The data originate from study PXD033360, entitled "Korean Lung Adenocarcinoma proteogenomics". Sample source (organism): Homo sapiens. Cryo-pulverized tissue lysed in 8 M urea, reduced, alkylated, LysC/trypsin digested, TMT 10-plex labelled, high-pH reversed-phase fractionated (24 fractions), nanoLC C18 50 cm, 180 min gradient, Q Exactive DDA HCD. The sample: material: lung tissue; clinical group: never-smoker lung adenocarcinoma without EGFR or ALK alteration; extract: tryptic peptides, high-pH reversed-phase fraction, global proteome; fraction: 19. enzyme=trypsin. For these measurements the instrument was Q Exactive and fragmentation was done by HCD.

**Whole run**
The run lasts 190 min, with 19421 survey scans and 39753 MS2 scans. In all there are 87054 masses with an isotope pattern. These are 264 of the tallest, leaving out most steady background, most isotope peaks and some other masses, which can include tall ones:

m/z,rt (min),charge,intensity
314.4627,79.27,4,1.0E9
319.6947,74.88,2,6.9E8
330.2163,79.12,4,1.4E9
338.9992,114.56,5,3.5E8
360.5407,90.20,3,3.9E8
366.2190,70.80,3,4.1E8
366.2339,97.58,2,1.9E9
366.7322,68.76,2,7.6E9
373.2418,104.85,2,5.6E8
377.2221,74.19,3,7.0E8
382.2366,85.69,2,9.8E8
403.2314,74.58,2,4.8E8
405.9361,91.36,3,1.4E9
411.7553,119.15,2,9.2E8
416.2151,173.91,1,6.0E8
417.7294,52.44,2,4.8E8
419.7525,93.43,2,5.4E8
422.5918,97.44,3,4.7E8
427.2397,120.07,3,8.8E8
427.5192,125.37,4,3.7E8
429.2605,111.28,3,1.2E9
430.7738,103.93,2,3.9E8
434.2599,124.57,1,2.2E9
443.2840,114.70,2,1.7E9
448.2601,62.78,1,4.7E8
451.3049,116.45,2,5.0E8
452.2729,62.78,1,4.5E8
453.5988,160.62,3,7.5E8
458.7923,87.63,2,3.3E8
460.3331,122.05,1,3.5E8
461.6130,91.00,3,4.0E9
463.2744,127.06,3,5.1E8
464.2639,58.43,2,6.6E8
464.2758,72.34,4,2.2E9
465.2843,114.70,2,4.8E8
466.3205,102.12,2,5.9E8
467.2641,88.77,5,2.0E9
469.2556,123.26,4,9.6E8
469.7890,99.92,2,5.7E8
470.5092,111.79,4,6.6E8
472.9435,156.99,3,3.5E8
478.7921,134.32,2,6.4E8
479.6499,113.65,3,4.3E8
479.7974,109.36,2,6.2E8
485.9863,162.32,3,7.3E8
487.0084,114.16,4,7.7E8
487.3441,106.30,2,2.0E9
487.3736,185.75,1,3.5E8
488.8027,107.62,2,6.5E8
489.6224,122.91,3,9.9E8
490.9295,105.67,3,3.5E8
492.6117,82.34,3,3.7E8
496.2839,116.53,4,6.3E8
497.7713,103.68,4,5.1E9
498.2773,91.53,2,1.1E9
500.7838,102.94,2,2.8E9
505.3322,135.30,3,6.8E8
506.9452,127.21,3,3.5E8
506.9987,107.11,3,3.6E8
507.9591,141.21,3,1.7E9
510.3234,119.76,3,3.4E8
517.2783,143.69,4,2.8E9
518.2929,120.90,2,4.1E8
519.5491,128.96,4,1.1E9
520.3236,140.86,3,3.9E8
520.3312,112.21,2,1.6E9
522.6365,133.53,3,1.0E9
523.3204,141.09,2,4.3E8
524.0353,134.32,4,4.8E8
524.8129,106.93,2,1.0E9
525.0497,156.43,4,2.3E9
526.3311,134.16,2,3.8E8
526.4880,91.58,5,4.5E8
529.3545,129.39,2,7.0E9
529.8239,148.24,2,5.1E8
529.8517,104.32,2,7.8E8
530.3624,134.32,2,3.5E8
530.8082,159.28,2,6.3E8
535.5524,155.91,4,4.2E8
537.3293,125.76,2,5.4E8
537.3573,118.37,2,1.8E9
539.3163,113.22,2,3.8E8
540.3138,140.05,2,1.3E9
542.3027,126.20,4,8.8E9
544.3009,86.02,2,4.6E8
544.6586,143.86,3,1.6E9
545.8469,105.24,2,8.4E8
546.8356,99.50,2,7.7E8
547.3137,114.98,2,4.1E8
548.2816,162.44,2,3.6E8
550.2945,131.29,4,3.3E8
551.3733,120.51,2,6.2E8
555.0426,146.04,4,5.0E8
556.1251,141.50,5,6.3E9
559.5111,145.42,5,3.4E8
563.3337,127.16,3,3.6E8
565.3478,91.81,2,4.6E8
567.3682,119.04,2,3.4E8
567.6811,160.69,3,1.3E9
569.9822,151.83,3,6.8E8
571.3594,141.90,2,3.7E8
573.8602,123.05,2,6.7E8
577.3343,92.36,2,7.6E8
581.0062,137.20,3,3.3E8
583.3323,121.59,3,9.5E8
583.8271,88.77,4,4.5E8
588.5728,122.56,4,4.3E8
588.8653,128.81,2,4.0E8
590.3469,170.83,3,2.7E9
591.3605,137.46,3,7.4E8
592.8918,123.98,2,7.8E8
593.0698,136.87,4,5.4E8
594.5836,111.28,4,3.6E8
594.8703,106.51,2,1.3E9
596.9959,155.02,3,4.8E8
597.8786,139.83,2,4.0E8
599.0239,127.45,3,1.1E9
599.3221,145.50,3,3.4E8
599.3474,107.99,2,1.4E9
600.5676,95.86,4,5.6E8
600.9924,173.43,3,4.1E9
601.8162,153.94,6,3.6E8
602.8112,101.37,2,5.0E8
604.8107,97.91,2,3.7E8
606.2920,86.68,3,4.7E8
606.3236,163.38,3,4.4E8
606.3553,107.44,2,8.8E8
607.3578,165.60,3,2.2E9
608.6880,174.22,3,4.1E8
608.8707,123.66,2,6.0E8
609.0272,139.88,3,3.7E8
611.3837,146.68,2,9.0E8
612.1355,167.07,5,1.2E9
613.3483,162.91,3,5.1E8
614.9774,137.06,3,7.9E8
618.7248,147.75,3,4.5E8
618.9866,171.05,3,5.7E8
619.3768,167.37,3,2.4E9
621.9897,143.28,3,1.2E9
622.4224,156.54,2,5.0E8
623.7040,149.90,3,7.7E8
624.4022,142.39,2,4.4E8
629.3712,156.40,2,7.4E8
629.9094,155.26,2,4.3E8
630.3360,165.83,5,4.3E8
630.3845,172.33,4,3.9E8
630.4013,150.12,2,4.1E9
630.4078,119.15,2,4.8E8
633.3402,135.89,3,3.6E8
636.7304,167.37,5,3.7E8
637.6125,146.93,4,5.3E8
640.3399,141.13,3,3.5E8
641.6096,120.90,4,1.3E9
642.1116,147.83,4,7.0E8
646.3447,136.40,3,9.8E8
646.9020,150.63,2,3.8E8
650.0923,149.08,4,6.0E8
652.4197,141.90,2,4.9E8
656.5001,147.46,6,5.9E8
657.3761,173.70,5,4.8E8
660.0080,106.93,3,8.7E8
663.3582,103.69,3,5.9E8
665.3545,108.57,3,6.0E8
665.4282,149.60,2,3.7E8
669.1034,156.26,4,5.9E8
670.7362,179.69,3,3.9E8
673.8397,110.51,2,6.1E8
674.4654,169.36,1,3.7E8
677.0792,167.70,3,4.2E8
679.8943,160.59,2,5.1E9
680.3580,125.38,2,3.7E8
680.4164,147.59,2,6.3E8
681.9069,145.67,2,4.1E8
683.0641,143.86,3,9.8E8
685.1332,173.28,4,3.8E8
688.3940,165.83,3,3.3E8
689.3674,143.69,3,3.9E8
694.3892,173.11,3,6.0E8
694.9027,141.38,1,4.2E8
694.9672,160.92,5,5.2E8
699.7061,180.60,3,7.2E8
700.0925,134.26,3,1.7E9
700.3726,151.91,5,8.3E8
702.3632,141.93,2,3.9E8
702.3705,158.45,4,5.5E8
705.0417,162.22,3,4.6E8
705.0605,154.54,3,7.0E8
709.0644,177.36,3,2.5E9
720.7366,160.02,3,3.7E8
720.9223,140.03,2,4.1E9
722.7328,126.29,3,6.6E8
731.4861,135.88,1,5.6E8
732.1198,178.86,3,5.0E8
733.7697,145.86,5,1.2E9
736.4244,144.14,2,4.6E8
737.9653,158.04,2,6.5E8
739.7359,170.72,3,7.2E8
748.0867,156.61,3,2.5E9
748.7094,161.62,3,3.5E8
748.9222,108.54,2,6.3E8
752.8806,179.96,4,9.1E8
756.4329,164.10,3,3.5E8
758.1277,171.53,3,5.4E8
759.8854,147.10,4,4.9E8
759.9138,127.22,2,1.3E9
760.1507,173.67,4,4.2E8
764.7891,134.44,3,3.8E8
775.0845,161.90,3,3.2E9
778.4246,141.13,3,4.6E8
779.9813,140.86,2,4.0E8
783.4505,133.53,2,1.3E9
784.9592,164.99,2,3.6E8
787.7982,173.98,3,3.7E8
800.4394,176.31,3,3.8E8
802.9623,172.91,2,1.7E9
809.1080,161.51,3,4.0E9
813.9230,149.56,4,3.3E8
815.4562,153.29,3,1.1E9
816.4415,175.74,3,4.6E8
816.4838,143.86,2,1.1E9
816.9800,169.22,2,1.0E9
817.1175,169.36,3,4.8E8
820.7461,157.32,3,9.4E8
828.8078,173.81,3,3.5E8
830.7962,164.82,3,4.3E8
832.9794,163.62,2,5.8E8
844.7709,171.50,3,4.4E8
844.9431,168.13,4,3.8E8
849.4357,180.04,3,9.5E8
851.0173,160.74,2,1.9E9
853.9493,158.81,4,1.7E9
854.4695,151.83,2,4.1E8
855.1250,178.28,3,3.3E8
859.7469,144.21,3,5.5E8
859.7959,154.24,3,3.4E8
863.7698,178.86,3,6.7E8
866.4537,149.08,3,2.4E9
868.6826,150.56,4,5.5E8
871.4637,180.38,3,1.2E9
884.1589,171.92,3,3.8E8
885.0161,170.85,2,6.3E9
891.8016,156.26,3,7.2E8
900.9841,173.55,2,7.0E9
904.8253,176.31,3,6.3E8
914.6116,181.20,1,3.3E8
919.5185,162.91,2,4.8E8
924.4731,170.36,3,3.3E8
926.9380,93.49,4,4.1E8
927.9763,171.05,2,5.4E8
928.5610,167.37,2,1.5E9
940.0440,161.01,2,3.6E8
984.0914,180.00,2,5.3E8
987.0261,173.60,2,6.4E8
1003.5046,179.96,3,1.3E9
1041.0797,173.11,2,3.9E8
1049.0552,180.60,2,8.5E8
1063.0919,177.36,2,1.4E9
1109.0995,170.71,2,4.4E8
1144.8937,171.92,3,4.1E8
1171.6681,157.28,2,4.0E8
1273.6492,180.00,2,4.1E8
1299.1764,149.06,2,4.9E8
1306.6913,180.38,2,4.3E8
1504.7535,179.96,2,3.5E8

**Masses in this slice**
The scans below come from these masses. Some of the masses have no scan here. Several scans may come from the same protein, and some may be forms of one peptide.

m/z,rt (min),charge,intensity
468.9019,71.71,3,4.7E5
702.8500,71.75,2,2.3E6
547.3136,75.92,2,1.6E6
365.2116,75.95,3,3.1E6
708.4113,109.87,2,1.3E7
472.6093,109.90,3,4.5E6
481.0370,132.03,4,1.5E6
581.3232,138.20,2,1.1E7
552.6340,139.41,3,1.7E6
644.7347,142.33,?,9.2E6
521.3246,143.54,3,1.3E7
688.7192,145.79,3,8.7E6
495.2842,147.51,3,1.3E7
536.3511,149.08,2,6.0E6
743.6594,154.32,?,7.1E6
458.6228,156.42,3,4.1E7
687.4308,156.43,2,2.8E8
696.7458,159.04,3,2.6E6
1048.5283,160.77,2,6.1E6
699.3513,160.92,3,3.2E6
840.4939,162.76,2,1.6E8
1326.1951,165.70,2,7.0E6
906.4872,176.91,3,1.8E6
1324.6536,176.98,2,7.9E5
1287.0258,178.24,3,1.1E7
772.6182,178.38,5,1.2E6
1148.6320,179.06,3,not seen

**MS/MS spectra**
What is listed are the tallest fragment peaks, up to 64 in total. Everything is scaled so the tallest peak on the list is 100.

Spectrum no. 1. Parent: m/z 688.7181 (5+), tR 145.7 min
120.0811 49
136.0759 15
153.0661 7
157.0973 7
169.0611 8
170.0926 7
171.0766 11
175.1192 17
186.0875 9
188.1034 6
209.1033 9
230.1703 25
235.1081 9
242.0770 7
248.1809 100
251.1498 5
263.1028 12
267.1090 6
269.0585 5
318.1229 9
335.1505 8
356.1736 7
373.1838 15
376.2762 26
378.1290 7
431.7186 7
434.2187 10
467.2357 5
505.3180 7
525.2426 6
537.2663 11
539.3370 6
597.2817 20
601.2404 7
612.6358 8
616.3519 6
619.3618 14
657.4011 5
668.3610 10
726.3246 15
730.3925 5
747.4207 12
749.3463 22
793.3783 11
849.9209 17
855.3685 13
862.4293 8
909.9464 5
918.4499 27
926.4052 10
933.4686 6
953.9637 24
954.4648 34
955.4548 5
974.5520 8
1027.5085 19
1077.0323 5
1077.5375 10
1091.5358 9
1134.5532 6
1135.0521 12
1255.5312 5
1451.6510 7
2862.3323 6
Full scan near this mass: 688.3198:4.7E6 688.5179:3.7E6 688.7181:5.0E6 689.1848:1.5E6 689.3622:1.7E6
Candidate sequences: {"[+229.1629]-VGQSM[+15.9949]NMGSDFDVFAHITNNTAEEYVC[+57.0215]R selected as M+2": "90%"}
From: Protein-glutamine gamma-glutamyltransferase 2 (TGM2, P21980)
Assignments: y1 (175.1192) | y2 (335.1505) | y3 (434.2187) | y4 (597.2817) | y5 (726.3246) | y6 (855.3685) | y7 (926.4052) | y10 (1255.5312) | b6 (862.4293) | y2-NH3 (318.1229) | y12-H2O (1451.6510) | int(FAH) (356.1736) | int(DFD) (378.1290) | imm. F (120.0811) | imm. Y (136.0759) | tag ion (230.1703)

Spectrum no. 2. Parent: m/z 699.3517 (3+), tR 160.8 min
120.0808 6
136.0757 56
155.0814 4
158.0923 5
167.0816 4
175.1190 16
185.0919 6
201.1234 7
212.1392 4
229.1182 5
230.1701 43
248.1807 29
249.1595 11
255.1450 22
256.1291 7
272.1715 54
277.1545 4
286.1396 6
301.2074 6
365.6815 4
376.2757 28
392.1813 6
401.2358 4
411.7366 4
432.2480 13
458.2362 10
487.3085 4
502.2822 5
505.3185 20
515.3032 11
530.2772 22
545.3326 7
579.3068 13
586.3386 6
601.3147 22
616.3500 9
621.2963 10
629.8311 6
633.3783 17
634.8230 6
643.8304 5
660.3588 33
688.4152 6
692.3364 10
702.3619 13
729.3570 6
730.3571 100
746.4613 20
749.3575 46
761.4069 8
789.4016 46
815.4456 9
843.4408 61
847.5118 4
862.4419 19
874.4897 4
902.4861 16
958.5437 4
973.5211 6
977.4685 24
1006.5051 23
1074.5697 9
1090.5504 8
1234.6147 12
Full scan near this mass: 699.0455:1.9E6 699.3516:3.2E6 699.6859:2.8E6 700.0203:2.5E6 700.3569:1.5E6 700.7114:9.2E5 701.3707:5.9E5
Candidate sequences: {"[+229.1629]-GNEAELYIDIGAYGEPR": "99%"}
From: Delta(24)-sterol reductase (DHCR24, Q15392)
Assignments: y1 (175.1190) | y2 (272.1715) | y4 (458.2362) | y5 (621.2963) | y6 (692.3364) | y7 (749.3575) | y8 (862.4419) | y9 (977.4685) | y10 (1090.5504) | b2 (401.2358) | b3 (530.2772) | b4 (601.3147) | b5 (730.3571) | b6 (843.4408) | b7 (1006.5051) | b9 (1234.6147) | y1-NH3 (158.0923) | y2-NH3 (255.1450) | a3 (502.2822) | a5 (702.3619) | a6 (815.4456) | int(ID-CO) (201.1234) | int(ID) (229.1182) | int(LY-CO) (249.1595) | int(LY) (277.1545) | int(DIG) (286.1396) | int(YID) (392.1813) | imm. Y (136.0757) | tag ion (230.1701)

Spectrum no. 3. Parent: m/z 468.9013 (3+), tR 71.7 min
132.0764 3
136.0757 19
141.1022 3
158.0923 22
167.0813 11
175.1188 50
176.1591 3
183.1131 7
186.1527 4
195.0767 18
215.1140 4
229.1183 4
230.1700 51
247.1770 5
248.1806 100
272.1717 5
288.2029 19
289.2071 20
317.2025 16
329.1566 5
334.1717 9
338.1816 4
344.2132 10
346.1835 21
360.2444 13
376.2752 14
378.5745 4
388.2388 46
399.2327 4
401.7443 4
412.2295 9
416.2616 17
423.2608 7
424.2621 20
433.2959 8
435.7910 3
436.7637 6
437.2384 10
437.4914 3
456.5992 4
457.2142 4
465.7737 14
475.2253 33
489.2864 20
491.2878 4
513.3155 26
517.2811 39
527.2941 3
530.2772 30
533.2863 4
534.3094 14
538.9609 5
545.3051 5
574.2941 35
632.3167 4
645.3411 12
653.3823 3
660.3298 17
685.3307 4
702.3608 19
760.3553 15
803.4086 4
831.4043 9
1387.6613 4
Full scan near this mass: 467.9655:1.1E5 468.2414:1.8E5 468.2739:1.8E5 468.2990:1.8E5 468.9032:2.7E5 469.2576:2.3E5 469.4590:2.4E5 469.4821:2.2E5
Candidate sequences: {"[+229.1629]-SAEQGEVENGR": "99%"}
From: Trafficking protein particle complex subunit 6B (TRAPPC6B, Q86SZ2)
Assignments: y1 (175.1188) | y3 (346.1835) | y4 (475.2253) | y5 (574.2941) | y7 (760.3553) | b1 (317.2025) | b2 (388.2388) | b3 (517.2811) | b4 (645.3411) | b5 (702.3608) | b6 (831.4043) | y1-NH3 (158.0923) | y2-NH3 (215.1140) | y3-NH3 (329.1566) | y4-H2O (457.2142) | b5-NH3 (685.3307) | a1 (289.2071) | a2 (360.2444) | a3 (489.2864) | a6 (803.4086) | int(EV) (229.1183) | tag ion (230.1700)

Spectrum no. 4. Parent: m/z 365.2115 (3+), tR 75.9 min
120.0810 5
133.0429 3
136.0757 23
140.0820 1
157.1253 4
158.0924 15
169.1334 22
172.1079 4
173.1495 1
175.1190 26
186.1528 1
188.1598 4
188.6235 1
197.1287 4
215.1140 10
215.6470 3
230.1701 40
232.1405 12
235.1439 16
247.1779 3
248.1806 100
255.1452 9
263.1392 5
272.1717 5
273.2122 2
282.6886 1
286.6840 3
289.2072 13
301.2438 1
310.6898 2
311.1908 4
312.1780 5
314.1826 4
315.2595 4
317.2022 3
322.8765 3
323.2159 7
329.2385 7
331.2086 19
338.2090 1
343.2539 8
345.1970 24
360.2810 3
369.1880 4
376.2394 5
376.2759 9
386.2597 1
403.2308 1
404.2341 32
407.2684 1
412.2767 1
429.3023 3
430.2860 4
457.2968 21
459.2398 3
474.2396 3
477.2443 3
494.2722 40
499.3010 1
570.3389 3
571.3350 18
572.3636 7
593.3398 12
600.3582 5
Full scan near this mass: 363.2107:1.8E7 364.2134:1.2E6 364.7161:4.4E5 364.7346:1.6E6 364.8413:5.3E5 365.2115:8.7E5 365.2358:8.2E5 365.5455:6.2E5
Candidate sequences: {"[+229.1629]-SSPVYVGR": "99%"}
From: Protein-glutamine gamma-glutamyltransferase 2 (TGM2, P21980)
Assignments: y1 (175.1190) | y2 (232.1405) | y3 (331.2086) | y4 (494.2722) | y5 (593.3398) | b1 (317.2022) | b2 (404.2341) | b4 (600.3582) | y1-NH3 (158.0924) | y2-NH3 (215.1140) | y3-NH3 (314.1826) | y4-NH3 (477.2443) | a1 (289.2072) | a2 (376.2394) | a4 (572.3636) | imm. Y (136.0757) | tag ion (230.1701)

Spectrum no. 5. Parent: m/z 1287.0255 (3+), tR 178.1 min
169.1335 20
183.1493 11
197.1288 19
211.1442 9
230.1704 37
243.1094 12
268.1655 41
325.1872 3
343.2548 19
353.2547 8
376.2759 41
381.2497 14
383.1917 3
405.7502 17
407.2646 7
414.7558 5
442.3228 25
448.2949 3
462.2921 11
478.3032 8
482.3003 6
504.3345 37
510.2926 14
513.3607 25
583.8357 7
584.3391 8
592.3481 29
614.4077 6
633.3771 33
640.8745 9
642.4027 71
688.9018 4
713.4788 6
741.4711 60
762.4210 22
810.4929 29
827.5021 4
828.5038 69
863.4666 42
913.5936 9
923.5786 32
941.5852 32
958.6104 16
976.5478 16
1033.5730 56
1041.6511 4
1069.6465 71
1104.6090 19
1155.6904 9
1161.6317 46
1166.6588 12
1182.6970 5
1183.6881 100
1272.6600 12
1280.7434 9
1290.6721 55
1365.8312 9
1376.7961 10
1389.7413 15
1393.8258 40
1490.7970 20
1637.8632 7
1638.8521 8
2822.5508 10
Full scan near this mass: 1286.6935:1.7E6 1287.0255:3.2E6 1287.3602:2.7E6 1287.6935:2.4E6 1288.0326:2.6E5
Candidate sequences: {"[+229.1629]-LVAEVSLQNPLPVALEGC[+57.0215]TFTVEGAGLTEEQK[+229.1629] selected as M+1": "99%"}
From: Protein-glutamine gamma-glutamyltransferase 2 (TGM2, P21980)
Assignments: y1 (376.2759) | y2 (504.3345) | y3 (633.3771) | y4 (762.4210) | y5 (863.4666) | y6 (976.5478) | y7 (1033.5730) | y8 (1104.6090) | y9 (1161.6317) | y10 (1290.6721) | y11 (1389.7413) | y12 (1490.7970) | y13 (1637.8632) | b1 (343.2548) | b2 (442.3228) | b3 (513.3607) | b4 (642.4027) | b5 (741.4711) | b6 (828.5038) | b7 (941.5852) | b8 (1069.6465) | b9 (1183.6881) | b10 (1280.7434) | b11 (1393.8258) | y10-H2O (1272.6600) | b6-H2O (810.4929) | b7-H2O (923.5786) | b9-NH3 (1166.6588) | b11-NH3 (1376.7961) | a4 (614.4077) | a5 (713.4788) | a7 (913.5936) | a8 (1041.6511) | a9 (1155.6904) | a11 (1365.8312) | int(PV-CO) (169.1335) | int(PL-CO) (183.1493) | int(PV) (197.1288) | int(PL) (211.1442) | int(QN) (243.1094) | int(PVA) (268.1655) | int(NPL) (325.1872) | int(LPVA) (381.2497) | int(PLPV) (407.2646) | int(PLPVA) (478.3032) | int(PVALE) (510.2926) | tag ion (230.1704)

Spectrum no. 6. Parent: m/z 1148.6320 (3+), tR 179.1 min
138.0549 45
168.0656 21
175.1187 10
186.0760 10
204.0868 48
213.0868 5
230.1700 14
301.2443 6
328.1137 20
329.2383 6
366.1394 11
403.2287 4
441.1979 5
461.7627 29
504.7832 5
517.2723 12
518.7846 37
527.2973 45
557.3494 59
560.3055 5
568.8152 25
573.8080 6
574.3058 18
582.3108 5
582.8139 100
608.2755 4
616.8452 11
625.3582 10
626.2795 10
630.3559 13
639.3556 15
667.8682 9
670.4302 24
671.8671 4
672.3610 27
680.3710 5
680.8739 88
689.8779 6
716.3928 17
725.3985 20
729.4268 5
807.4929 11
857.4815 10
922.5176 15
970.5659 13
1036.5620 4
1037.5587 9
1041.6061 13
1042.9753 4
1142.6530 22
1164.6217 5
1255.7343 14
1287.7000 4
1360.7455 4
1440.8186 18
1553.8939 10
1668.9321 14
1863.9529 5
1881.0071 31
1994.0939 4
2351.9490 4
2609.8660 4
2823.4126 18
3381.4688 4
Candidate sequences: {"[+229.1629]-VLDLHDNQLTALPDDLGQLTALQVLNVER selected as M+1": "99%"}
From: E3 ubiquitin-protein ligase LRSAM1 (LRSAM1, Q6UWE0)
Assignments: y1 (175.1187) | y3 (403.2287) | y4 (517.2723) | y5 (630.3559) | y6 (729.4268) | y7 (857.4815) | y8 (970.5659) | y9 (1041.6061) | y10 (1142.6530) | y11 (1255.7343) | y13 (1440.8186) | y14 (1553.8939) | y15 (1668.9321) | y17 (1881.0071) | y18 (1994.0939) | b1 (329.2383) | b3 (557.3494) | b4 (670.4302) | b5 (807.4929) | b6 (922.5176) | b6^2 (461.7627) | b7 (1036.5620) | b7^2 (518.7846) | b8 (1164.6217) | b8^2 (582.8139) | b9^2 (639.3556) | b10^2 (689.8779) | b11^2 (725.3985) | b8-H2O^2 (573.8080) | b8-NH3^2 (574.3058) | b10-H2O (1360.7455) | b10-H2O^2 (680.8739) | b11-H2O^2 (716.3928) | a1 (301.2443) | int(PD) (213.0868) | int(PDD) (328.1137) | int(LPDD) (441.1979) | int(PDDLGQ) (626.2795) | tag ion (230.1700) | b7+i (1037.5587)

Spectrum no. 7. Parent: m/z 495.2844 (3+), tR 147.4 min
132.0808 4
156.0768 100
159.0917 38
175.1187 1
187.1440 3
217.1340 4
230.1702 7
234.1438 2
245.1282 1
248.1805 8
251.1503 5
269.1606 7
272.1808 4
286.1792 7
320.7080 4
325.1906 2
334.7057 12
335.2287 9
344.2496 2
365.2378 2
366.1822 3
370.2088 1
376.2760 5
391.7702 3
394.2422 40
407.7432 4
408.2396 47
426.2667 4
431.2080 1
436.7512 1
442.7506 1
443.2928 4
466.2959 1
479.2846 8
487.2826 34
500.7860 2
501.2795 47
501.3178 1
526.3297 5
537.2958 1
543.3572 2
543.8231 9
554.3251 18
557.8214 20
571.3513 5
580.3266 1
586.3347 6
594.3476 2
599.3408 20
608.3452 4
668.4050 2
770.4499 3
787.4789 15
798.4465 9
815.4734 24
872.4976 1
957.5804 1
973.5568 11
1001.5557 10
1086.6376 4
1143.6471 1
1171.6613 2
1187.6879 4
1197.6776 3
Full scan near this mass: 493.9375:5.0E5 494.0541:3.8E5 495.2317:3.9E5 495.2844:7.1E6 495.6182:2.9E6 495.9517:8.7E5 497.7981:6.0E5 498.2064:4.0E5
Candidate sequences: {"[+229.1629]-RGQPFWLTLH": "99%"}
From: Protein-glutamine gamma-glutamyltransferase 2 (TGM2, P21980)
Assignments: y1 (156.0768) | y2 (269.1606) | y3 (370.2088) | b2 (443.2928) | b3 (571.3513) | b3^2 (286.1792) | b4 (668.4050) | b4^2 (334.7057) | b5 (815.4734) | b5^2 (408.2396) | b6 (1001.5557) | b6^2 (501.2795) | b7^2 (557.8214) | b8^2 (608.3452) | y2-H2O (251.1503) | b2-NH3 (426.2667) | b3-NH3 (554.3251) | b5-NH3 (798.4465) | b8-H2O (1197.6776) | b8-H2O^2 (599.3408) | a3 (543.3572) | a5 (787.4789) | a6 (973.5568) | int(PF-CO) (217.1340) | int(PF) (245.1282) | int(PFW) (431.2080) | imm. W (159.0917) | tag ion (230.1702)

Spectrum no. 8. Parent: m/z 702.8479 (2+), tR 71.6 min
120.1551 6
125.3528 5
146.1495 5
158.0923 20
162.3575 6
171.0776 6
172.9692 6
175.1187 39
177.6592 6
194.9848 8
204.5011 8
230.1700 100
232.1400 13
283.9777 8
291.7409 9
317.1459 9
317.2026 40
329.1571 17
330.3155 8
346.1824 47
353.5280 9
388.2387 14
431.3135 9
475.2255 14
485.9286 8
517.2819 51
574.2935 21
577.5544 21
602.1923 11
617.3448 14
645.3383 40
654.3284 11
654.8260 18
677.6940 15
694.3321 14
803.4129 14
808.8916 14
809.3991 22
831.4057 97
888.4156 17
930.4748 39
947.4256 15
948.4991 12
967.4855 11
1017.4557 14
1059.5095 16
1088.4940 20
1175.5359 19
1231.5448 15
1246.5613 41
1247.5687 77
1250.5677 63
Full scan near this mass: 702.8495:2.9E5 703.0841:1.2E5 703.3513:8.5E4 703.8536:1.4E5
The same neutral mass as scan 3, at another charge and at about the same time. The peaks in common include scan 3's b2, b3, b4, b6, y1, y3, y4 and y5.
Candidate sequences: {"[+229.1629]-SAEQGEVENGR": "99%"}
From: Trafficking protein particle complex subunit 6B (TRAPPC6B, Q86SZ2)
Assignments: y1 (175.1187) | y2 (232.1400) | y3 (346.1824) | y4 (475.2255) | y5 (574.2935) | y8 (888.4156) | y9 (1017.4557) | y10 (1088.4940) | b1 (317.2026) | b2 (388.2387) | b3 (517.2819) | b4 (645.3383) | b6 (831.4057) | b7 (930.4748) | b8 (1059.5095) | y1-NH3 (158.0923) | y3-NH3 (329.1571) | a4 (617.3448) | a6 (803.4129) | parent-NH3^2 (694.3321) | tag ion (230.1700)

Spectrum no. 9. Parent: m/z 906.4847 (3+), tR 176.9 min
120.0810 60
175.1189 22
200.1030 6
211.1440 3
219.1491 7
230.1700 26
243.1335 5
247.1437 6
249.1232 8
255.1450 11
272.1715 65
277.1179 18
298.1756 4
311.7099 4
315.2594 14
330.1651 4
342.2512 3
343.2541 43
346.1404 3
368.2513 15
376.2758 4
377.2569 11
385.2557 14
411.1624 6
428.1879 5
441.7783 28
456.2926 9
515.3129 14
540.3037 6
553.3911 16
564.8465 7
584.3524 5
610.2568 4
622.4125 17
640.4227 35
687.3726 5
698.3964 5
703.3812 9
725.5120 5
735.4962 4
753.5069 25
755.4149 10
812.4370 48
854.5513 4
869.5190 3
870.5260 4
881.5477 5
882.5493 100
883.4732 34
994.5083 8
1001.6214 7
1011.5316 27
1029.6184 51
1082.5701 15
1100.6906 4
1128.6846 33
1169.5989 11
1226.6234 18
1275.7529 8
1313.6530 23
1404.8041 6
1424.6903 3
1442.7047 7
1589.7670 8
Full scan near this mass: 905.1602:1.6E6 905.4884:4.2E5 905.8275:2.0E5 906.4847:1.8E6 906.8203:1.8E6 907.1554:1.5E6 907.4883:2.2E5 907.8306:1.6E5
Candidate sequences: {"[+229.1629]-IPISIEFVFESGSAQAGGNQALPR": "99%"}
From: Mannosyl-oligosaccharide glucosidase (MOGS, Q13724)
Assignments: y1 (175.1189) | y2 (272.1715) | y3 (385.2557) | y4 (456.2926) | y5 (584.3524) | y6 (698.3964) | y7 (755.4149) | y8 (812.4370) | y9 (883.4732) | y10 (1011.5316) | y11 (1082.5701) | y12 (1169.5989) | y13 (1226.6234) | y14 (1313.6530) | y15 (1442.7047) | y16 (1589.7670) | b1 (343.2541) | b3 (553.3911) | b4 (640.4227) | b5 (753.5069) | b6 (882.5493) | b7 (1029.6184) | b8 (1128.6846) | b9 (1275.7529) | b10 (1404.8041) | y2-NH3 (255.1450) | y10-NH3 (994.5083) | y15-H2O (1424.6903) | b4-H2O (622.4125) | b5-H2O (735.4962) | a1 (315.2594) | a5 (725.5120) | a6 (854.5513) | a7 (1001.6214) | a8 (1100.6906) | int(AQ) (200.1030) | int(PI) (211.1440) | int(FV-CO) (219.1491) | int(IE) (243.1335) | int(FV) (247.1437) | int(EF-CO) (249.1232) | int(EF) (277.1179) | int(PIS) (298.1756) | int(SIE) (330.1651) | int(PISIE) (540.3037) | int(PISIEF) (687.3726) | imm. F (120.0810) | tag ion (230.1700)

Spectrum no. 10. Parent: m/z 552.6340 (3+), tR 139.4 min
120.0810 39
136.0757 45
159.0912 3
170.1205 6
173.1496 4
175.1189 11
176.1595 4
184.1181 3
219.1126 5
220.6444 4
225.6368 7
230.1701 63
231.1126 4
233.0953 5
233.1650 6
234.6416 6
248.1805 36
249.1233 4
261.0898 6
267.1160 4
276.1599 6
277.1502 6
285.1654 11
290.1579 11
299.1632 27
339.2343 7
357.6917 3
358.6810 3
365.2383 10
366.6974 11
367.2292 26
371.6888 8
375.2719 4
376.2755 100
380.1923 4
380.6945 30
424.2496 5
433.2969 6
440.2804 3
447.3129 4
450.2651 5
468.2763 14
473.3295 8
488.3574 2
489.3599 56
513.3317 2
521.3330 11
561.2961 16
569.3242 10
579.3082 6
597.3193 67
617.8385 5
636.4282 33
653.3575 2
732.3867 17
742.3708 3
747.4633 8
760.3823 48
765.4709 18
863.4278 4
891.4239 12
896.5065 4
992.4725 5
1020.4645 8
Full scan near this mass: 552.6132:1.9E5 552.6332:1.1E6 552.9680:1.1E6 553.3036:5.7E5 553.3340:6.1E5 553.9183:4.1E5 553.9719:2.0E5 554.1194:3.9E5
Candidate sequences: {"[+229.1629]-HTEYMEFLK[+229.1629]": "99%"}
From: Isoform Beta of cGMP-dependent protein kinase 1 (PRKG1, Q13976-2) (or a close relative)
Assignments: y1 (376.2755) | y2 (489.3599) | y3 (636.4282) | y4 (765.4709) | y5 (896.5065) | b1 (367.2292) | b1^2 (184.1181) | b2 (468.2763) | b2^2 (234.6416) | b3 (597.3193) | b3^2 (299.1632) | b4 (760.3823) | b4^2 (380.6945) | b5 (891.4239) | b6 (1020.4645) | y4-H2O (747.4633) | b2-H2O (450.2651) | b2-H2O^2 (225.6368) | b3-H2O (579.3082) | b3-H2O^2 (290.1579) | b4-H2O (742.3708) | b4-H2O^2 (371.6888) | a1 (339.2343) | a2 (440.2804) | a3 (569.3242) | a4 (732.3867) | a5 (863.4278) | a6 (992.4725) | int(ME-CO) (233.0953) | int(ME) (261.0898) | imm. F (120.0810) | imm. Y (136.0757) | tag ion (230.1701)

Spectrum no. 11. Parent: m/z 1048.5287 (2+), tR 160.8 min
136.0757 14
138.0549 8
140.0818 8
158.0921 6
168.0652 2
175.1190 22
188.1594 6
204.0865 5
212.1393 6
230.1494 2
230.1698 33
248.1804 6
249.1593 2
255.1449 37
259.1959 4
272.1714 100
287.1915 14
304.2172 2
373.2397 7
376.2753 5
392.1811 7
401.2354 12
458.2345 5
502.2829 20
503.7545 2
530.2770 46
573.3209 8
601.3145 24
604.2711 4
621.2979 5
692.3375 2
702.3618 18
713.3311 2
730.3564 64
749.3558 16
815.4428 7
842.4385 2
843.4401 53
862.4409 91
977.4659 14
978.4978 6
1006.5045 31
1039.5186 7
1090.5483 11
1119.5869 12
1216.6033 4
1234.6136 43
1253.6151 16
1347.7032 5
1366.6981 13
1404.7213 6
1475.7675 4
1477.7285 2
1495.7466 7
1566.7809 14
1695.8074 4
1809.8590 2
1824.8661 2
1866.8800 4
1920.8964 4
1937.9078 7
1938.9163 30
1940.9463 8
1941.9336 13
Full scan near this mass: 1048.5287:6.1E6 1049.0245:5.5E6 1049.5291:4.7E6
Same neutral mass as scan 2, in a different charge state and at about the same time. The peaks in common include that scan's y2, y4, y5, y6, y7, y8, y9 and y10.
Candidate sequences: {"[+229.1629]-GNEAELYIDIGAYGEPR": "99%"}
From: Delta(24)-sterol reductase (DHCR24, Q15392)
Assignments: y1 (175.1190) | y2 (272.1714) | y4 (458.2345) | y5 (621.2979) | y6 (692.3375) | y7 (749.3558) | y8 (862.4409) | y9 (977.4659) | y10 (1090.5483) | y11 (1253.6151) | y12 (1366.6981) | y13 (1495.7466) | y14 (1566.7809) | y15 (1695.8074) | y16 (1809.8590) | b1 (287.1915) | b2 (401.2354) | b3 (530.2770) | b4 (601.3145) | b5 (730.3564) | b6 (843.4401) | b7 (1006.5045) | b8 (1119.5869) | b9 (1234.6136) | b10 (1347.7032) | b11 (1404.7213) | b12 (1475.7675) | y1-NH3 (158.0921) | y2-NH3 (255.1449) | y5-NH3 (604.2711) | y13-H2O (1477.7285) | b5-NH3 (713.3311) | b9-H2O (1216.6033) | a1 (259.1959) | a2 (373.2397) | a3 (502.2829) | a4 (573.3209) | a5 (702.3618) | a6 (815.4428) | parent-H2O^2 (1039.5186) | int(YID) (392.1811) | imm. Y (136.0757) | tag ion (230.1698)

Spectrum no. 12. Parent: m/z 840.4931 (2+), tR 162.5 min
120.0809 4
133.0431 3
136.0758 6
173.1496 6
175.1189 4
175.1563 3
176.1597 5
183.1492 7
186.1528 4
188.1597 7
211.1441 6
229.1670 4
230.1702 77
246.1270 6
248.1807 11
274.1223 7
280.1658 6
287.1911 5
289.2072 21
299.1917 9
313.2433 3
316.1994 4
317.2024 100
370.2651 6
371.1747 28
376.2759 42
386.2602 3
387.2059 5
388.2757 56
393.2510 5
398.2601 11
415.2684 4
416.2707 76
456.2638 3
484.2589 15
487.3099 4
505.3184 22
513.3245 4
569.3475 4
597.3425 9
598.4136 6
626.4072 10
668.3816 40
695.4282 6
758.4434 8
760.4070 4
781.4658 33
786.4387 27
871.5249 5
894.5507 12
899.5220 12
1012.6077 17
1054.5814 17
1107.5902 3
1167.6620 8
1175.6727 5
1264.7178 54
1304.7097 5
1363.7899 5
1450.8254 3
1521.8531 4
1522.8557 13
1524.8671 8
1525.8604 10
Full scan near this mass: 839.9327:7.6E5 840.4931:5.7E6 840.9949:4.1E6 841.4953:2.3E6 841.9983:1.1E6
Candidate sequences: {"[+229.1629]-SVPLC[+57.0215]ILYEK[+229.1629]": "99%"}
From: Protein-glutamine gamma-glutamyltransferase 2 (TGM2, P21980)
Assignments: y1 (376.2759) | y2 (505.3184) | y3 (668.3816) | y4 (781.4658) | y5 (894.5507) | y6 (1054.5814) | y7 (1167.6620) | y8 (1264.7178) | y9 (1363.7899) | b1 (317.2024) | b2 (416.2707) | b3 (513.3245) | b4 (626.4072) | b5 (786.4387) | b6 (899.5220) | b7 (1012.6077) | b8 (1175.6727) | b9 (1304.7097) | y2-H2O (487.3099) | b2-H2O (398.2601) | a1 (289.2072) | a2 (388.2757) | a4 (598.4136) | a5 (758.4434) | a6 (871.5249) | int(PL-CO) (183.1492) | int(PL) (211.1441) | int(LC[+57.0215]-CO) (246.1270) | int(LC[+57.0215]) (274.1223) | int(PLC[+57.0215]) (371.1747) | int(LC[+57.0215]I) (387.2059) | int(PLC[+57.0215]I) (484.2589) | int(PLC[+57.0215]IL) (597.3425) | int(PLC[+57.0215]ILY) (760.4070) | imm. C(cam) (133.0431) | imm. Y (136.0758) | tag ion (230.1702)

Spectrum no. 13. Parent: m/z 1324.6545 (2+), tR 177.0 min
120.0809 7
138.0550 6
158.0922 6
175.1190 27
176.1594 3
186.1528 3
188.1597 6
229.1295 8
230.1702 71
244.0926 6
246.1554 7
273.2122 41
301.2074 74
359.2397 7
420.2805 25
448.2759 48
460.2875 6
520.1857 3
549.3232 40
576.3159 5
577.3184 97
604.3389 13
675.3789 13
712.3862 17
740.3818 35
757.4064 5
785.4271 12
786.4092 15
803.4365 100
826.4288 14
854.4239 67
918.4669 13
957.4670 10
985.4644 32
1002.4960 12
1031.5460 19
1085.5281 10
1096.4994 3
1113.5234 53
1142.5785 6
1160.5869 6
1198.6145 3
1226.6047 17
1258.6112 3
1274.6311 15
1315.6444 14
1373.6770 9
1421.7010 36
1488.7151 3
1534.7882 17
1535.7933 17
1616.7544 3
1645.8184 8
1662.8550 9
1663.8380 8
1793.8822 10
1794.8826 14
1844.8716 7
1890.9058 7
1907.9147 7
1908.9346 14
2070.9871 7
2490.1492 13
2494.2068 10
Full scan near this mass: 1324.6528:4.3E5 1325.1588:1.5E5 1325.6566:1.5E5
Candidate sequences: {"[+229.1629]-AFEYNMQIFNELDQAGSTLAR selected as M+1": "99%"}
From: Heme oxygenase 2 (HMOX2, P30519)
Assignments: y1 (175.1190) | y2 (246.1554) | y3 (359.2397) | y4 (460.2875) | y6 (604.3389) | y7 (675.3789) | y8 (803.4365) | y9 (918.4669) | y10 (1031.5460) | y11 (1160.5869) | y12 (1274.6311) | y13 (1421.7010) | y14 (1534.7882) | y15 (1662.8550) | y16 (1793.8822) | y17 (1907.9147) | y18 (2070.9871) | b1 (301.2074) | b2 (448.2759) | b3 (577.3184) | b4 (740.3818) | b5 (854.4239) | b6 (985.4644) | b7 (1113.5234) | b8 (1226.6047) | b9 (1373.6770) | b11 (1616.7544) | b13 (1844.8716) | y1-NH3 (158.0922) | y2-NH3 (229.1295) | y8-H2O (785.4271) | y8-NH3 (786.4092) | y11-H2O (1142.5785) | y15-NH3 (1645.8184) | y17-NH3 (1890.9058) | b7-NH3 (1096.4994) | a1 (273.2122) | a2 (420.2805) | a3 (549.3232) | a4 (712.3862) | a5 (826.4288) | a6 (957.4670) | a7 (1085.5281) | a8 (1198.6145) | parent-NH3^2 (1315.6444) | int(NE) (244.0926) | imm. F (120.0809) | tag ion (230.1702) | y14+i (1535.7933) | y16+i (1794.8826)

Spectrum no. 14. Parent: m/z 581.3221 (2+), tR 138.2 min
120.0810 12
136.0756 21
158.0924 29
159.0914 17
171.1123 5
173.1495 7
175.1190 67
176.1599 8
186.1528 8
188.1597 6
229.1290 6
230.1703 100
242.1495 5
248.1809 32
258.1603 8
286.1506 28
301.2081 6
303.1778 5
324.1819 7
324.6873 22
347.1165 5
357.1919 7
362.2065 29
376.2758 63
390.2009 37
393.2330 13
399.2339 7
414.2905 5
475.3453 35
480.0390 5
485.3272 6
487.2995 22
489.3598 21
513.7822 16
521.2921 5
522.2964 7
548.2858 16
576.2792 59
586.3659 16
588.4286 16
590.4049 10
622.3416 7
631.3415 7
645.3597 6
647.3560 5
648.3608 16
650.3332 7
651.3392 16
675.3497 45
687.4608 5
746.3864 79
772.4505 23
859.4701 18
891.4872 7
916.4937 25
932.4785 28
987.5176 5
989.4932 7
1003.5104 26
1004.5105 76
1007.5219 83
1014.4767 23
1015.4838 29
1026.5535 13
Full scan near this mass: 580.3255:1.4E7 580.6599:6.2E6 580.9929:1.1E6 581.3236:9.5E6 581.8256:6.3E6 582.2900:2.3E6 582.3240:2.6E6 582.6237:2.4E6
Candidate sequences: {"[+229.1629]-C[+57.0215]WVALGAR": "99%"}
From: Mannosyl-oligosaccharide glucosidase (MOGS, Q13724)
Assignments: y1 (175.1190) | y3 (303.1778) | y5 (487.2995) | y6 (586.3659) | y7 (772.4505) | b1 (390.2009) | b2 (576.2792) | b3 (675.3497) | b4 (746.3864) | b5 (859.4701) | b6 (916.4937) | y1-NH3 (158.0924) | y2-NH3 (229.1290) | y3-NH3 (286.1506) | y4-NH3 (399.2339) | a1 (362.2065) | a2 (548.2858) | a3 (647.3560) | int(ALG) (242.1495) | int(WVA) (357.1919) | imm. W (159.0914) | tag ion (230.1703)

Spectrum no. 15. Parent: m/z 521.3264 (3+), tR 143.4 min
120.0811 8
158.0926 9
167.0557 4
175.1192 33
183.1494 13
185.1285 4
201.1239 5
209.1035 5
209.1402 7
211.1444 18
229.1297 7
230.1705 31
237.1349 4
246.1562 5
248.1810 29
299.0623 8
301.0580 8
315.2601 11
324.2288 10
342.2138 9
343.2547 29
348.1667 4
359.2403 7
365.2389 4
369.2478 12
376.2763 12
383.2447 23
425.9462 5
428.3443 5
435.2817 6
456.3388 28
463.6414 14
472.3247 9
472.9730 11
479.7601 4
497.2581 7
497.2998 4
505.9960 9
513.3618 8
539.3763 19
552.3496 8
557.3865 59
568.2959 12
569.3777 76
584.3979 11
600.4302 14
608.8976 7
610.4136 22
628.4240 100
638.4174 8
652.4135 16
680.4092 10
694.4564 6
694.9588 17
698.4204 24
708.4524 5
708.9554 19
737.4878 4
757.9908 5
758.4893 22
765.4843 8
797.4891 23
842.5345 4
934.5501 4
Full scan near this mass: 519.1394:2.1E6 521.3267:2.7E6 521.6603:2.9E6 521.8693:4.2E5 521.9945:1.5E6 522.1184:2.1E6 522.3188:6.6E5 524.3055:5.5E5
Candidate sequences: {"[+229.1629]-LITAHVEPLLAR": "99%"}
From: Interferon regulatory factor 4 (IRF4, Q15306)
Assignments: y1 (175.1192) | y2 (246.1562) | y3 (359.2403) | y4 (472.3247) | y5 (569.3777) | y6 (698.4204) | y7 (797.4891) | y8 (934.5501) | b1 (343.2547) | b2 (456.3388) | b3 (557.3865) | b4 (628.4240) | b5 (765.4843) | b5^2 (383.2447) | b7^2 (497.2998) | y1-NH3 (158.0926) | y2-NH3 (229.1297) | y3-NH3 (342.2138) | y5-NH3 (552.3496) | y6-H2O (680.4092) | b3-H2O (539.3763) | b4-H2O (610.4136) | a1 (315.2601) | a2 (428.3443) | a4 (600.4302) | a5 (737.4878) | int(PL-CO) (183.1494) | int(LA) (185.1285) | int(AH) (209.1035) | int(HV-CO) (209.1402) | int(PL) (211.1444) | int(HV) (237.1349) | int(PLL) (324.2288) | tag ion (230.1705)

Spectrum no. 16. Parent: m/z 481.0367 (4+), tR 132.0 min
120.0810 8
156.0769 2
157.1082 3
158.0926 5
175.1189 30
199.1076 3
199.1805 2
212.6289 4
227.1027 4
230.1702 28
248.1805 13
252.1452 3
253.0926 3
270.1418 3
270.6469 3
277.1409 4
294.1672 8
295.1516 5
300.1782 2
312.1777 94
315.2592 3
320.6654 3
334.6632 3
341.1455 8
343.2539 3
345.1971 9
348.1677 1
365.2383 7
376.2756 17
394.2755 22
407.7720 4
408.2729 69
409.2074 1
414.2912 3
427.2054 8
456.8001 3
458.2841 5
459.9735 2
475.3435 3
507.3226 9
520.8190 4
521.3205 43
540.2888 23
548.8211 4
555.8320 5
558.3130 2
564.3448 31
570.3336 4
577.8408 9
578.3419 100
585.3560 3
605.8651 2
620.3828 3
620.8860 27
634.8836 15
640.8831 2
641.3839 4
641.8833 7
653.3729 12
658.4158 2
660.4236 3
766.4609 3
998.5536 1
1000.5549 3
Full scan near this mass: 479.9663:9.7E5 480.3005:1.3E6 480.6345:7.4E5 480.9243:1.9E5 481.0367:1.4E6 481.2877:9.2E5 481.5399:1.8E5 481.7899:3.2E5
Candidate sequences: {"[+229.1629]-DLK[+229.1629]PENLILDHR": "99%"}
From: Isoform Beta of cGMP-dependent protein kinase 1 (PRKG1, Q13976-2) (or a close relative)
Assignments: y1 (175.1189) | y2 (312.1777) | y3 (427.2054) | y4 (540.2888) | y4^2 (270.6469) | y5 (653.3729) | y6 (766.4609) | b1 (345.1971) | b2 (458.2841) | b3^2 (408.2729) | b4^2 (456.8001) | b5^2 (521.3205) | b6^2 (578.3419) | b7^2 (634.8836) | y1-H2O (157.1082) | y1-NH3 (158.0926) | y2-H2O (294.1672) | y2-NH3 (295.1516) | int(PE-CO) (199.1076) | int(PE) (227.1027) | int(DH) (253.0926) | int(PEN) (341.1455) | tag ion (230.1702)

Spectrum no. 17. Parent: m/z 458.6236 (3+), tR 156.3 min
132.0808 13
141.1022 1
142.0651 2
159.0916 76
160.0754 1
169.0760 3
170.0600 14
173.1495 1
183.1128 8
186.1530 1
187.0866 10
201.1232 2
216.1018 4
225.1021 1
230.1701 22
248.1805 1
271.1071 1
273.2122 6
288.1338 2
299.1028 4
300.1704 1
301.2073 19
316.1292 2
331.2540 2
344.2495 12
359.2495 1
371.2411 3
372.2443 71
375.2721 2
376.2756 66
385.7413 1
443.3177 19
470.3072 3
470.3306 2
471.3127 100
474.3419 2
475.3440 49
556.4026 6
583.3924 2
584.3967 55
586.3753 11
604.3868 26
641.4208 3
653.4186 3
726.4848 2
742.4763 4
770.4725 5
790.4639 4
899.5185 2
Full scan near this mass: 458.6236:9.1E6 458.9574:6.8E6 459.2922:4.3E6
Candidate sequences: {"[+229.1629]-AAVLWEVK[+229.1629]": "99%"}
From: All-trans-retinol dehydrogenase [NAD(+)] ADH1B (ADH1B, P00325)
Assignments: y1 (376.2756) | y2 (475.3440) | y3 (604.3868) | y4 (790.4639) | b1 (301.2073) | b2 (372.2443) | b3 (471.3127) | b4 (584.3967) | b5 (770.4725) | b6 (899.5185) | y1-NH3 (359.2495) | y3-H2O (586.3753) | a1 (273.2122) | a2 (344.2495) | a3 (443.3177) | a4 (556.4026) | a5 (742.4763) | int(WE-CO) (288.1338) | int(LW) (300.1704) | int(WE) (316.1292) | imm. W (159.0916) | tag ion (230.1701)

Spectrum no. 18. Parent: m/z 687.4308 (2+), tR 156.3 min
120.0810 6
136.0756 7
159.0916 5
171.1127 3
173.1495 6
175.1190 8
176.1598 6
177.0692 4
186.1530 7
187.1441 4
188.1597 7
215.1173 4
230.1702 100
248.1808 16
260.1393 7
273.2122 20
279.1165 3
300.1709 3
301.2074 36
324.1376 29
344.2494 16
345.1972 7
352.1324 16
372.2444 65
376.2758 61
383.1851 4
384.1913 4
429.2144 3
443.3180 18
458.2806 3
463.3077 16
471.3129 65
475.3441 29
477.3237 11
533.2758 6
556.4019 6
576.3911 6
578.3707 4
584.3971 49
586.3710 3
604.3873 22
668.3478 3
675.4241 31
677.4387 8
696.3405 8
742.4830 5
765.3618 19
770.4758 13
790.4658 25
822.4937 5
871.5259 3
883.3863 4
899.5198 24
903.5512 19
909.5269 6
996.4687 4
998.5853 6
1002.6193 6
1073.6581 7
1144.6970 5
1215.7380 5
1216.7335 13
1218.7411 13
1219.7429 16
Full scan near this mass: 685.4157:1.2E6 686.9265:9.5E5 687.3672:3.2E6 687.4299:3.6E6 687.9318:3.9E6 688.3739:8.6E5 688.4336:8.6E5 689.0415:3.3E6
The same neutral mass as scan 17, in a different charge state and at about the same time. The peaks in common include that scan's b3, b4, b5, b6, y1, y2, y3 and y4.
Candidate sequences: {"[+229.1629]-AAVLWEVK[+229.1629]": "99%"}
From: All-trans-retinol dehydrogenase [NAD(+)] ADH1B (ADH1B, P00325)
Assignments: y1 (376.2758) | y2 (475.3441) | y3 (604.3873) | y4 (790.4658) | y5 (903.5512) | y6 (1002.6193) | y7 (1073.6581) | b1 (301.2074) | b2 (372.2444) | b3 (471.3129) | b4 (584.3971) | b5 (770.4758) | b6 (899.5198) | b7 (998.5853) | y3-H2O (586.3710) | a1 (273.2122) | a2 (344.2494) | a3 (443.3180) | a4 (556.4019) | a5 (742.4830) | a6 (871.5259) | int(AV) (171.1127) | int(LW) (300.1709) | int(LWE) (429.2144) | imm. W (159.0916) | tag ion (230.1702)

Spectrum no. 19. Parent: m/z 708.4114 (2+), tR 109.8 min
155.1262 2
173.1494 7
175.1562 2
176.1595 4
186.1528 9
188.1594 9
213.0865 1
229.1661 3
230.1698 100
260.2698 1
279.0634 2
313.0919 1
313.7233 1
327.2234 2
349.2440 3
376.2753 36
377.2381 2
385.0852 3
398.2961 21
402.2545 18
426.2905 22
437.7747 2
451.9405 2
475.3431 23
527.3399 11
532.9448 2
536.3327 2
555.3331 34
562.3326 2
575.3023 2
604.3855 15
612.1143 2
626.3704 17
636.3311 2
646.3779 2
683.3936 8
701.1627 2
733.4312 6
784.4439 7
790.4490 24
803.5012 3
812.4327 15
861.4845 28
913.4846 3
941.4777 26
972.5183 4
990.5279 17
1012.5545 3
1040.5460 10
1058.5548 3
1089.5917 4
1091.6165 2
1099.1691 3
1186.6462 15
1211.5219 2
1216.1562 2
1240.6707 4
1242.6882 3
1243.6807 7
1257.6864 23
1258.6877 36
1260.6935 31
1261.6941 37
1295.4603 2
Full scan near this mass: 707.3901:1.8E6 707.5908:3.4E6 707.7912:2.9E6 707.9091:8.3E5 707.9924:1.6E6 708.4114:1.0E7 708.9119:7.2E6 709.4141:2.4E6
Candidate sequences: {"[+229.1629]-PVEAGEEVK[+229.1629]": "99%"}
From: Protein-glutamine gamma-glutamyltransferase 2 (TGM2, P21980)
Assignments: y1 (376.2753) | y2 (475.3431) | y3 (604.3855) | y4 (733.4312) | y5 (790.4490) | y6 (861.4845) | y7 (990.5279) | y8 (1089.5917) | b1 (327.2234) | b2 (426.2905) | b3 (555.3331) | b4 (626.3704) | b5 (683.3936) | b6 (812.4327) | b7 (941.4777) | b8 (1040.5460) | y7-H2O (972.5183) | a2 (398.2961) | a3 (527.3399) | a6 (784.4439) | a7 (913.4846) | a8 (1012.5545) | tag ion (230.1698)

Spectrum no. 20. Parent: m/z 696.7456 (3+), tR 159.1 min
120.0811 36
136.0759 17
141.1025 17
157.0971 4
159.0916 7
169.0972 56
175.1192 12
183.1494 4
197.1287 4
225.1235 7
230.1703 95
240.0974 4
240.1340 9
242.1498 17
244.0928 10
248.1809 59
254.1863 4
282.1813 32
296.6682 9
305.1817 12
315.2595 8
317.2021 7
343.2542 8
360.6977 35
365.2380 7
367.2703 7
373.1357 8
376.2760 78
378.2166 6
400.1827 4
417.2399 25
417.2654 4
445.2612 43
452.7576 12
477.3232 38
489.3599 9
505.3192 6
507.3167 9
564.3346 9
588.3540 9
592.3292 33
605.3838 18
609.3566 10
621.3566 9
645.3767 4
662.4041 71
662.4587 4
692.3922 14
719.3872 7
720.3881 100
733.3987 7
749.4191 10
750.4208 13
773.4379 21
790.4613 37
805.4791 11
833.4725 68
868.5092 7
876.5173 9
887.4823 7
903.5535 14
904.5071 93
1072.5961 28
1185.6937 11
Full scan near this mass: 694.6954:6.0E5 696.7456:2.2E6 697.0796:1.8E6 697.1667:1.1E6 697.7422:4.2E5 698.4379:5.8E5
Candidate sequences: {"[+229.1629]-SQFQLAPAILQGQTK[+229.1629]": "99%"}
From: CDK5 regulatory subunit-associated protein 3 (CDK5RAP3, Q96JB5)
Assignments: y1 (376.2760) | y2 (477.3232) | y3 (605.3838) | y4 (662.4041) | y5 (790.4613) | y6 (903.5535) | b1 (317.2021) | b2 (445.2612) | b3 (592.3292) | b4 (720.3881) | b5 (833.4725) | b6 (904.5071) | b8 (1072.5961) | b9 (1185.6937) | y3-NH3 (588.3540) | y4-NH3 (645.3767) | y5-NH3 (773.4379) | b6-NH3 (887.4823) | a2 (417.2654) | a3 (564.3346) | a4 (692.3922) | a5 (805.4791) | a6 (876.5173) | int(AP-CO) (141.1025) | int(AP) (169.0972) | int(APA) (240.1340) | int(QL) (242.1498) | int(LAP) (282.1813) | imm. F (120.0811) | tag ion (230.1703)

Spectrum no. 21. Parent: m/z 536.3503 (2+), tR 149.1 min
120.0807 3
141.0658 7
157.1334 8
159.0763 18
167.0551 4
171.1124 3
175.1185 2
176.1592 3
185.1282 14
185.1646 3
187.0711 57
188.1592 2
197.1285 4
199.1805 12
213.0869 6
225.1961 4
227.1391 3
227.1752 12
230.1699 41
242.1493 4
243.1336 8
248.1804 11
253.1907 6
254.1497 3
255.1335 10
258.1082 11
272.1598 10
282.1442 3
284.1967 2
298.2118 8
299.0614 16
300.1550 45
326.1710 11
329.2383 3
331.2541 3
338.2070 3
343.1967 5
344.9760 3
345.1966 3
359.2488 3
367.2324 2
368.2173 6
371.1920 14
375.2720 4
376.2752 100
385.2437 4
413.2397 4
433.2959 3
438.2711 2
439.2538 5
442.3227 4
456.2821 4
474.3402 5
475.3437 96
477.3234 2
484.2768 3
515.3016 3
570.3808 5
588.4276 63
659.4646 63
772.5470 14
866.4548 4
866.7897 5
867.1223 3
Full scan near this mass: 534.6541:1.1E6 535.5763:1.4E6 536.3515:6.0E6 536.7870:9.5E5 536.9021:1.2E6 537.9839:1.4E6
Candidate sequences: {"GELLALVK[+229.1629]": "99%"}
From: CDK5 regulatory subunit-associated protein 3 (CDK5RAP3, Q96JB5)
Assignments: y1 (376.2752) | y2 (475.3437) | y3 (588.4276) | y4 (659.4646) | y5 (772.5470) | b2 (187.0711) | b3 (300.1550) | b4 (413.2397) | b5 (484.2768) | y1-NH3 (359.2488) | b3-H2O (282.1442) | a2 (159.0763) | a3 (272.1598) | a4 (385.2437) | a5 (456.2821) | int(LA-CO) (157.1334) | int(LA) (185.1282) | int(LL-CO) (199.1805) | int(LL) (227.1752) | int(EL) (243.1336) | int(ALV) (284.1967) | int(LLA) (298.2118) | tag ion (230.1699)

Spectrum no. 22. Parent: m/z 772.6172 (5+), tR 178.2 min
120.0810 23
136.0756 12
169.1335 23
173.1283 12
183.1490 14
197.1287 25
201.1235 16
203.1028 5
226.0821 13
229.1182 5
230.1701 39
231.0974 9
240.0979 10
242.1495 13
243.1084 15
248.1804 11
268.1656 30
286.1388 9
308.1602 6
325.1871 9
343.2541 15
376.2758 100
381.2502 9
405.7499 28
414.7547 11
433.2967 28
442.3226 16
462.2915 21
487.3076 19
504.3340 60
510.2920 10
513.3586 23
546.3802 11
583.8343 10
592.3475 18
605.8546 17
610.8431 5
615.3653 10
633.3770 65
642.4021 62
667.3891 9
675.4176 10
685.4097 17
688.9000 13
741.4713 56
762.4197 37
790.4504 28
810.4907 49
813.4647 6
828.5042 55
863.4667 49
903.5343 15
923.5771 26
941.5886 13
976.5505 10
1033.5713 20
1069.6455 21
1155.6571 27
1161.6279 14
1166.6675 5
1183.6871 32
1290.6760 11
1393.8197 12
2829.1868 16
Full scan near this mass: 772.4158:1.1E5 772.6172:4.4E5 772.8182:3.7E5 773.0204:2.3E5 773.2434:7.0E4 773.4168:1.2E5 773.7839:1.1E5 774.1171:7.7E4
Candidate sequences: {"[+229.1629]-LVAEVSLQNPLPVALEGC[+57.0215]TFTVEGAGLTEEQK[+229.1629] selected as M+1": "99%"}
From: Protein-glutamine gamma-glutamyltransferase 2 (TGM2, P21980)
Assignments: y1 (376.2758) | y2 (504.3340) | y3 (633.3770) | y4 (762.4197) | y5 (863.4667) | y6 (976.5505) | y7 (1033.5713) | y9 (1161.6279) | y10 (1290.6760) | b1 (343.2541) | b2 (442.3226) | b3 (513.3586) | b4 (642.4021) | b5 (741.4713) | b6 (828.5042) | b7 (941.5886) | b8 (1069.6455) | b9 (1183.6871) | b11 (1393.8197) | y2-NH3 (487.3076) | y3-H2O (615.3653) | b6-H2O (810.4907) | b7-H2O (923.5771) | b9-NH3 (1166.6675) | int(PV-CO) (169.1335) | int(SL-CO) (173.1283) | int(PV) (197.1287) | int(SL) (201.1235) | int(TE-CO) (203.1028) | int(EV) (229.1182) | int(TE) (231.0974) | int(LQ) (242.1495) | int(QN) (243.1084) | int(PVA) (268.1656) | int(VEG) (286.1388) | int(NPL) (325.1871) | int(LPVA) (381.2502) | int(PVALE) (510.2920) | imm. F (120.0810) | tag ion (230.1701)

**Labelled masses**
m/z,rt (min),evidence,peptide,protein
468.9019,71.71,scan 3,[+229.1629]-SAEQGEVENGR,TRAPPC6B
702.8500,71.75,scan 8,[+229.1629]-SAEQGEVENGR,TRAPPC6B
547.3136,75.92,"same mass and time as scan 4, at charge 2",[+229.1629]-SSPVYVGR,TGM2
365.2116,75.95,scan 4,[+229.1629]-SSPVYVGR,TGM2
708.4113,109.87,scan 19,[+229.1629]-PVEAGEEVK[+229.1629],TGM2
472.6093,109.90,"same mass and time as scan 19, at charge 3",[+229.1629]-PVEAGEEVK[+229.1629],TGM2
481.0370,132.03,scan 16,[+229.1629]-DLK[+229.1629]PENLILDHR,PRKG1 (or a close relative)
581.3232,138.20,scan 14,[+229.1629]-C[+57.0215]WVALGAR,MOGS
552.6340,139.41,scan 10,[+229.1629]-HTEYMEFLK[+229.1629],PRKG1 (or a close relative)
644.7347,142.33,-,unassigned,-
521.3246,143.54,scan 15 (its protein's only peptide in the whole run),[+229.1629]-LITAHVEPLLAR,IRF4 (rests on one peptide)
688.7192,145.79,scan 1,[+229.1629]-VGQSM[+15.9949]NMGSDFDVFAHITNNTAEEYVC[+57.0215]R selected as M+2,TGM2
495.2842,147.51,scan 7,[+229.1629]-RGQPFWLTLH,TGM2
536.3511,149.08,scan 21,GELLALVK[+229.1629],CDK5RAP3
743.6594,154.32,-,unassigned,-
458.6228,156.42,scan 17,[+229.1629]-AAVLWEVK[+229.1629],ADH1B
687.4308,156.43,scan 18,[+229.1629]-AAVLWEVK[+229.1629],ADH1B
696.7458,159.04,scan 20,[+229.1629]-SQFQLAPAILQGQTK[+229.1629],CDK5RAP3
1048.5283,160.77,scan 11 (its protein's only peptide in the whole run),[+229.1629]-GNEAELYIDIGAYGEPR,DHCR24 (rests on one peptide)
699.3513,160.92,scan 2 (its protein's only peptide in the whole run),[+229.1629]-GNEAELYIDIGAYGEPR,DHCR24 (rests on one peptide)
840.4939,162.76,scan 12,[+229.1629]-SVPLC[+57.0215]ILYEK[+229.1629],TGM2
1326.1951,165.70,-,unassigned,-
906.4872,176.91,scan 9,[+229.1629]-IPISIEFVFESGSAQAGGNQALPR,MOGS
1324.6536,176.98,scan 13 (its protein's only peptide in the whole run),[+229.1629]-AFEYNMQIFNELDQAGSTLAR selected as M+1,HMOX2 (rests on one peptide)
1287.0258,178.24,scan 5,[+229.1629]-LVAEVSLQNPLPVALEGC[+57.0215]TFTVEGAGLTEEQK[+229.1629] selected as M+1,TGM2
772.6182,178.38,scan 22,[+229.1629]-LVAEVSLQNPLPVALEGC[+57.0215]TFTVEGAGLTEEQK[+229.1629] selected as M+1,TGM2
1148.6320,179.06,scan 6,[+229.1629]-VLDLHDNQLTALPDDLGQLTALQVLNVER selected as M+1,LRSAM1

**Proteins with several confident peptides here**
- Scans 1, 4, 5, 7, 12, 19 and 22: 6 peptides of Protein-glutamine gamma-glutamyltransferase 2 (TGM2, P21980). These scans cover residues 35-44, 215-222, 479-506, 541-550, 603-634 and 641-649 of its 687 residues.
- Scans 9 and 14: 2 peptides of Mannosyl-oligosaccharide glucosidase (MOGS, Q13724). These scans cover residues 328-351 and 602-609 of its 837 residues.
- Scans 10 and 16: 2 peptides of Isoform Beta of cGMP-dependent protein kinase 1 (PRKG1, Q13976-2). These scans cover residues 224-232 and 499-510 of its 686 residues. Each could also come from a close relative.
- Scans 20 and 21: 2 peptides of CDK5 regulatory subunit-associated protein 3 (CDK5RAP3, Q96JB5). These scans cover residues 177-184 and 381-395 of its 506 residues.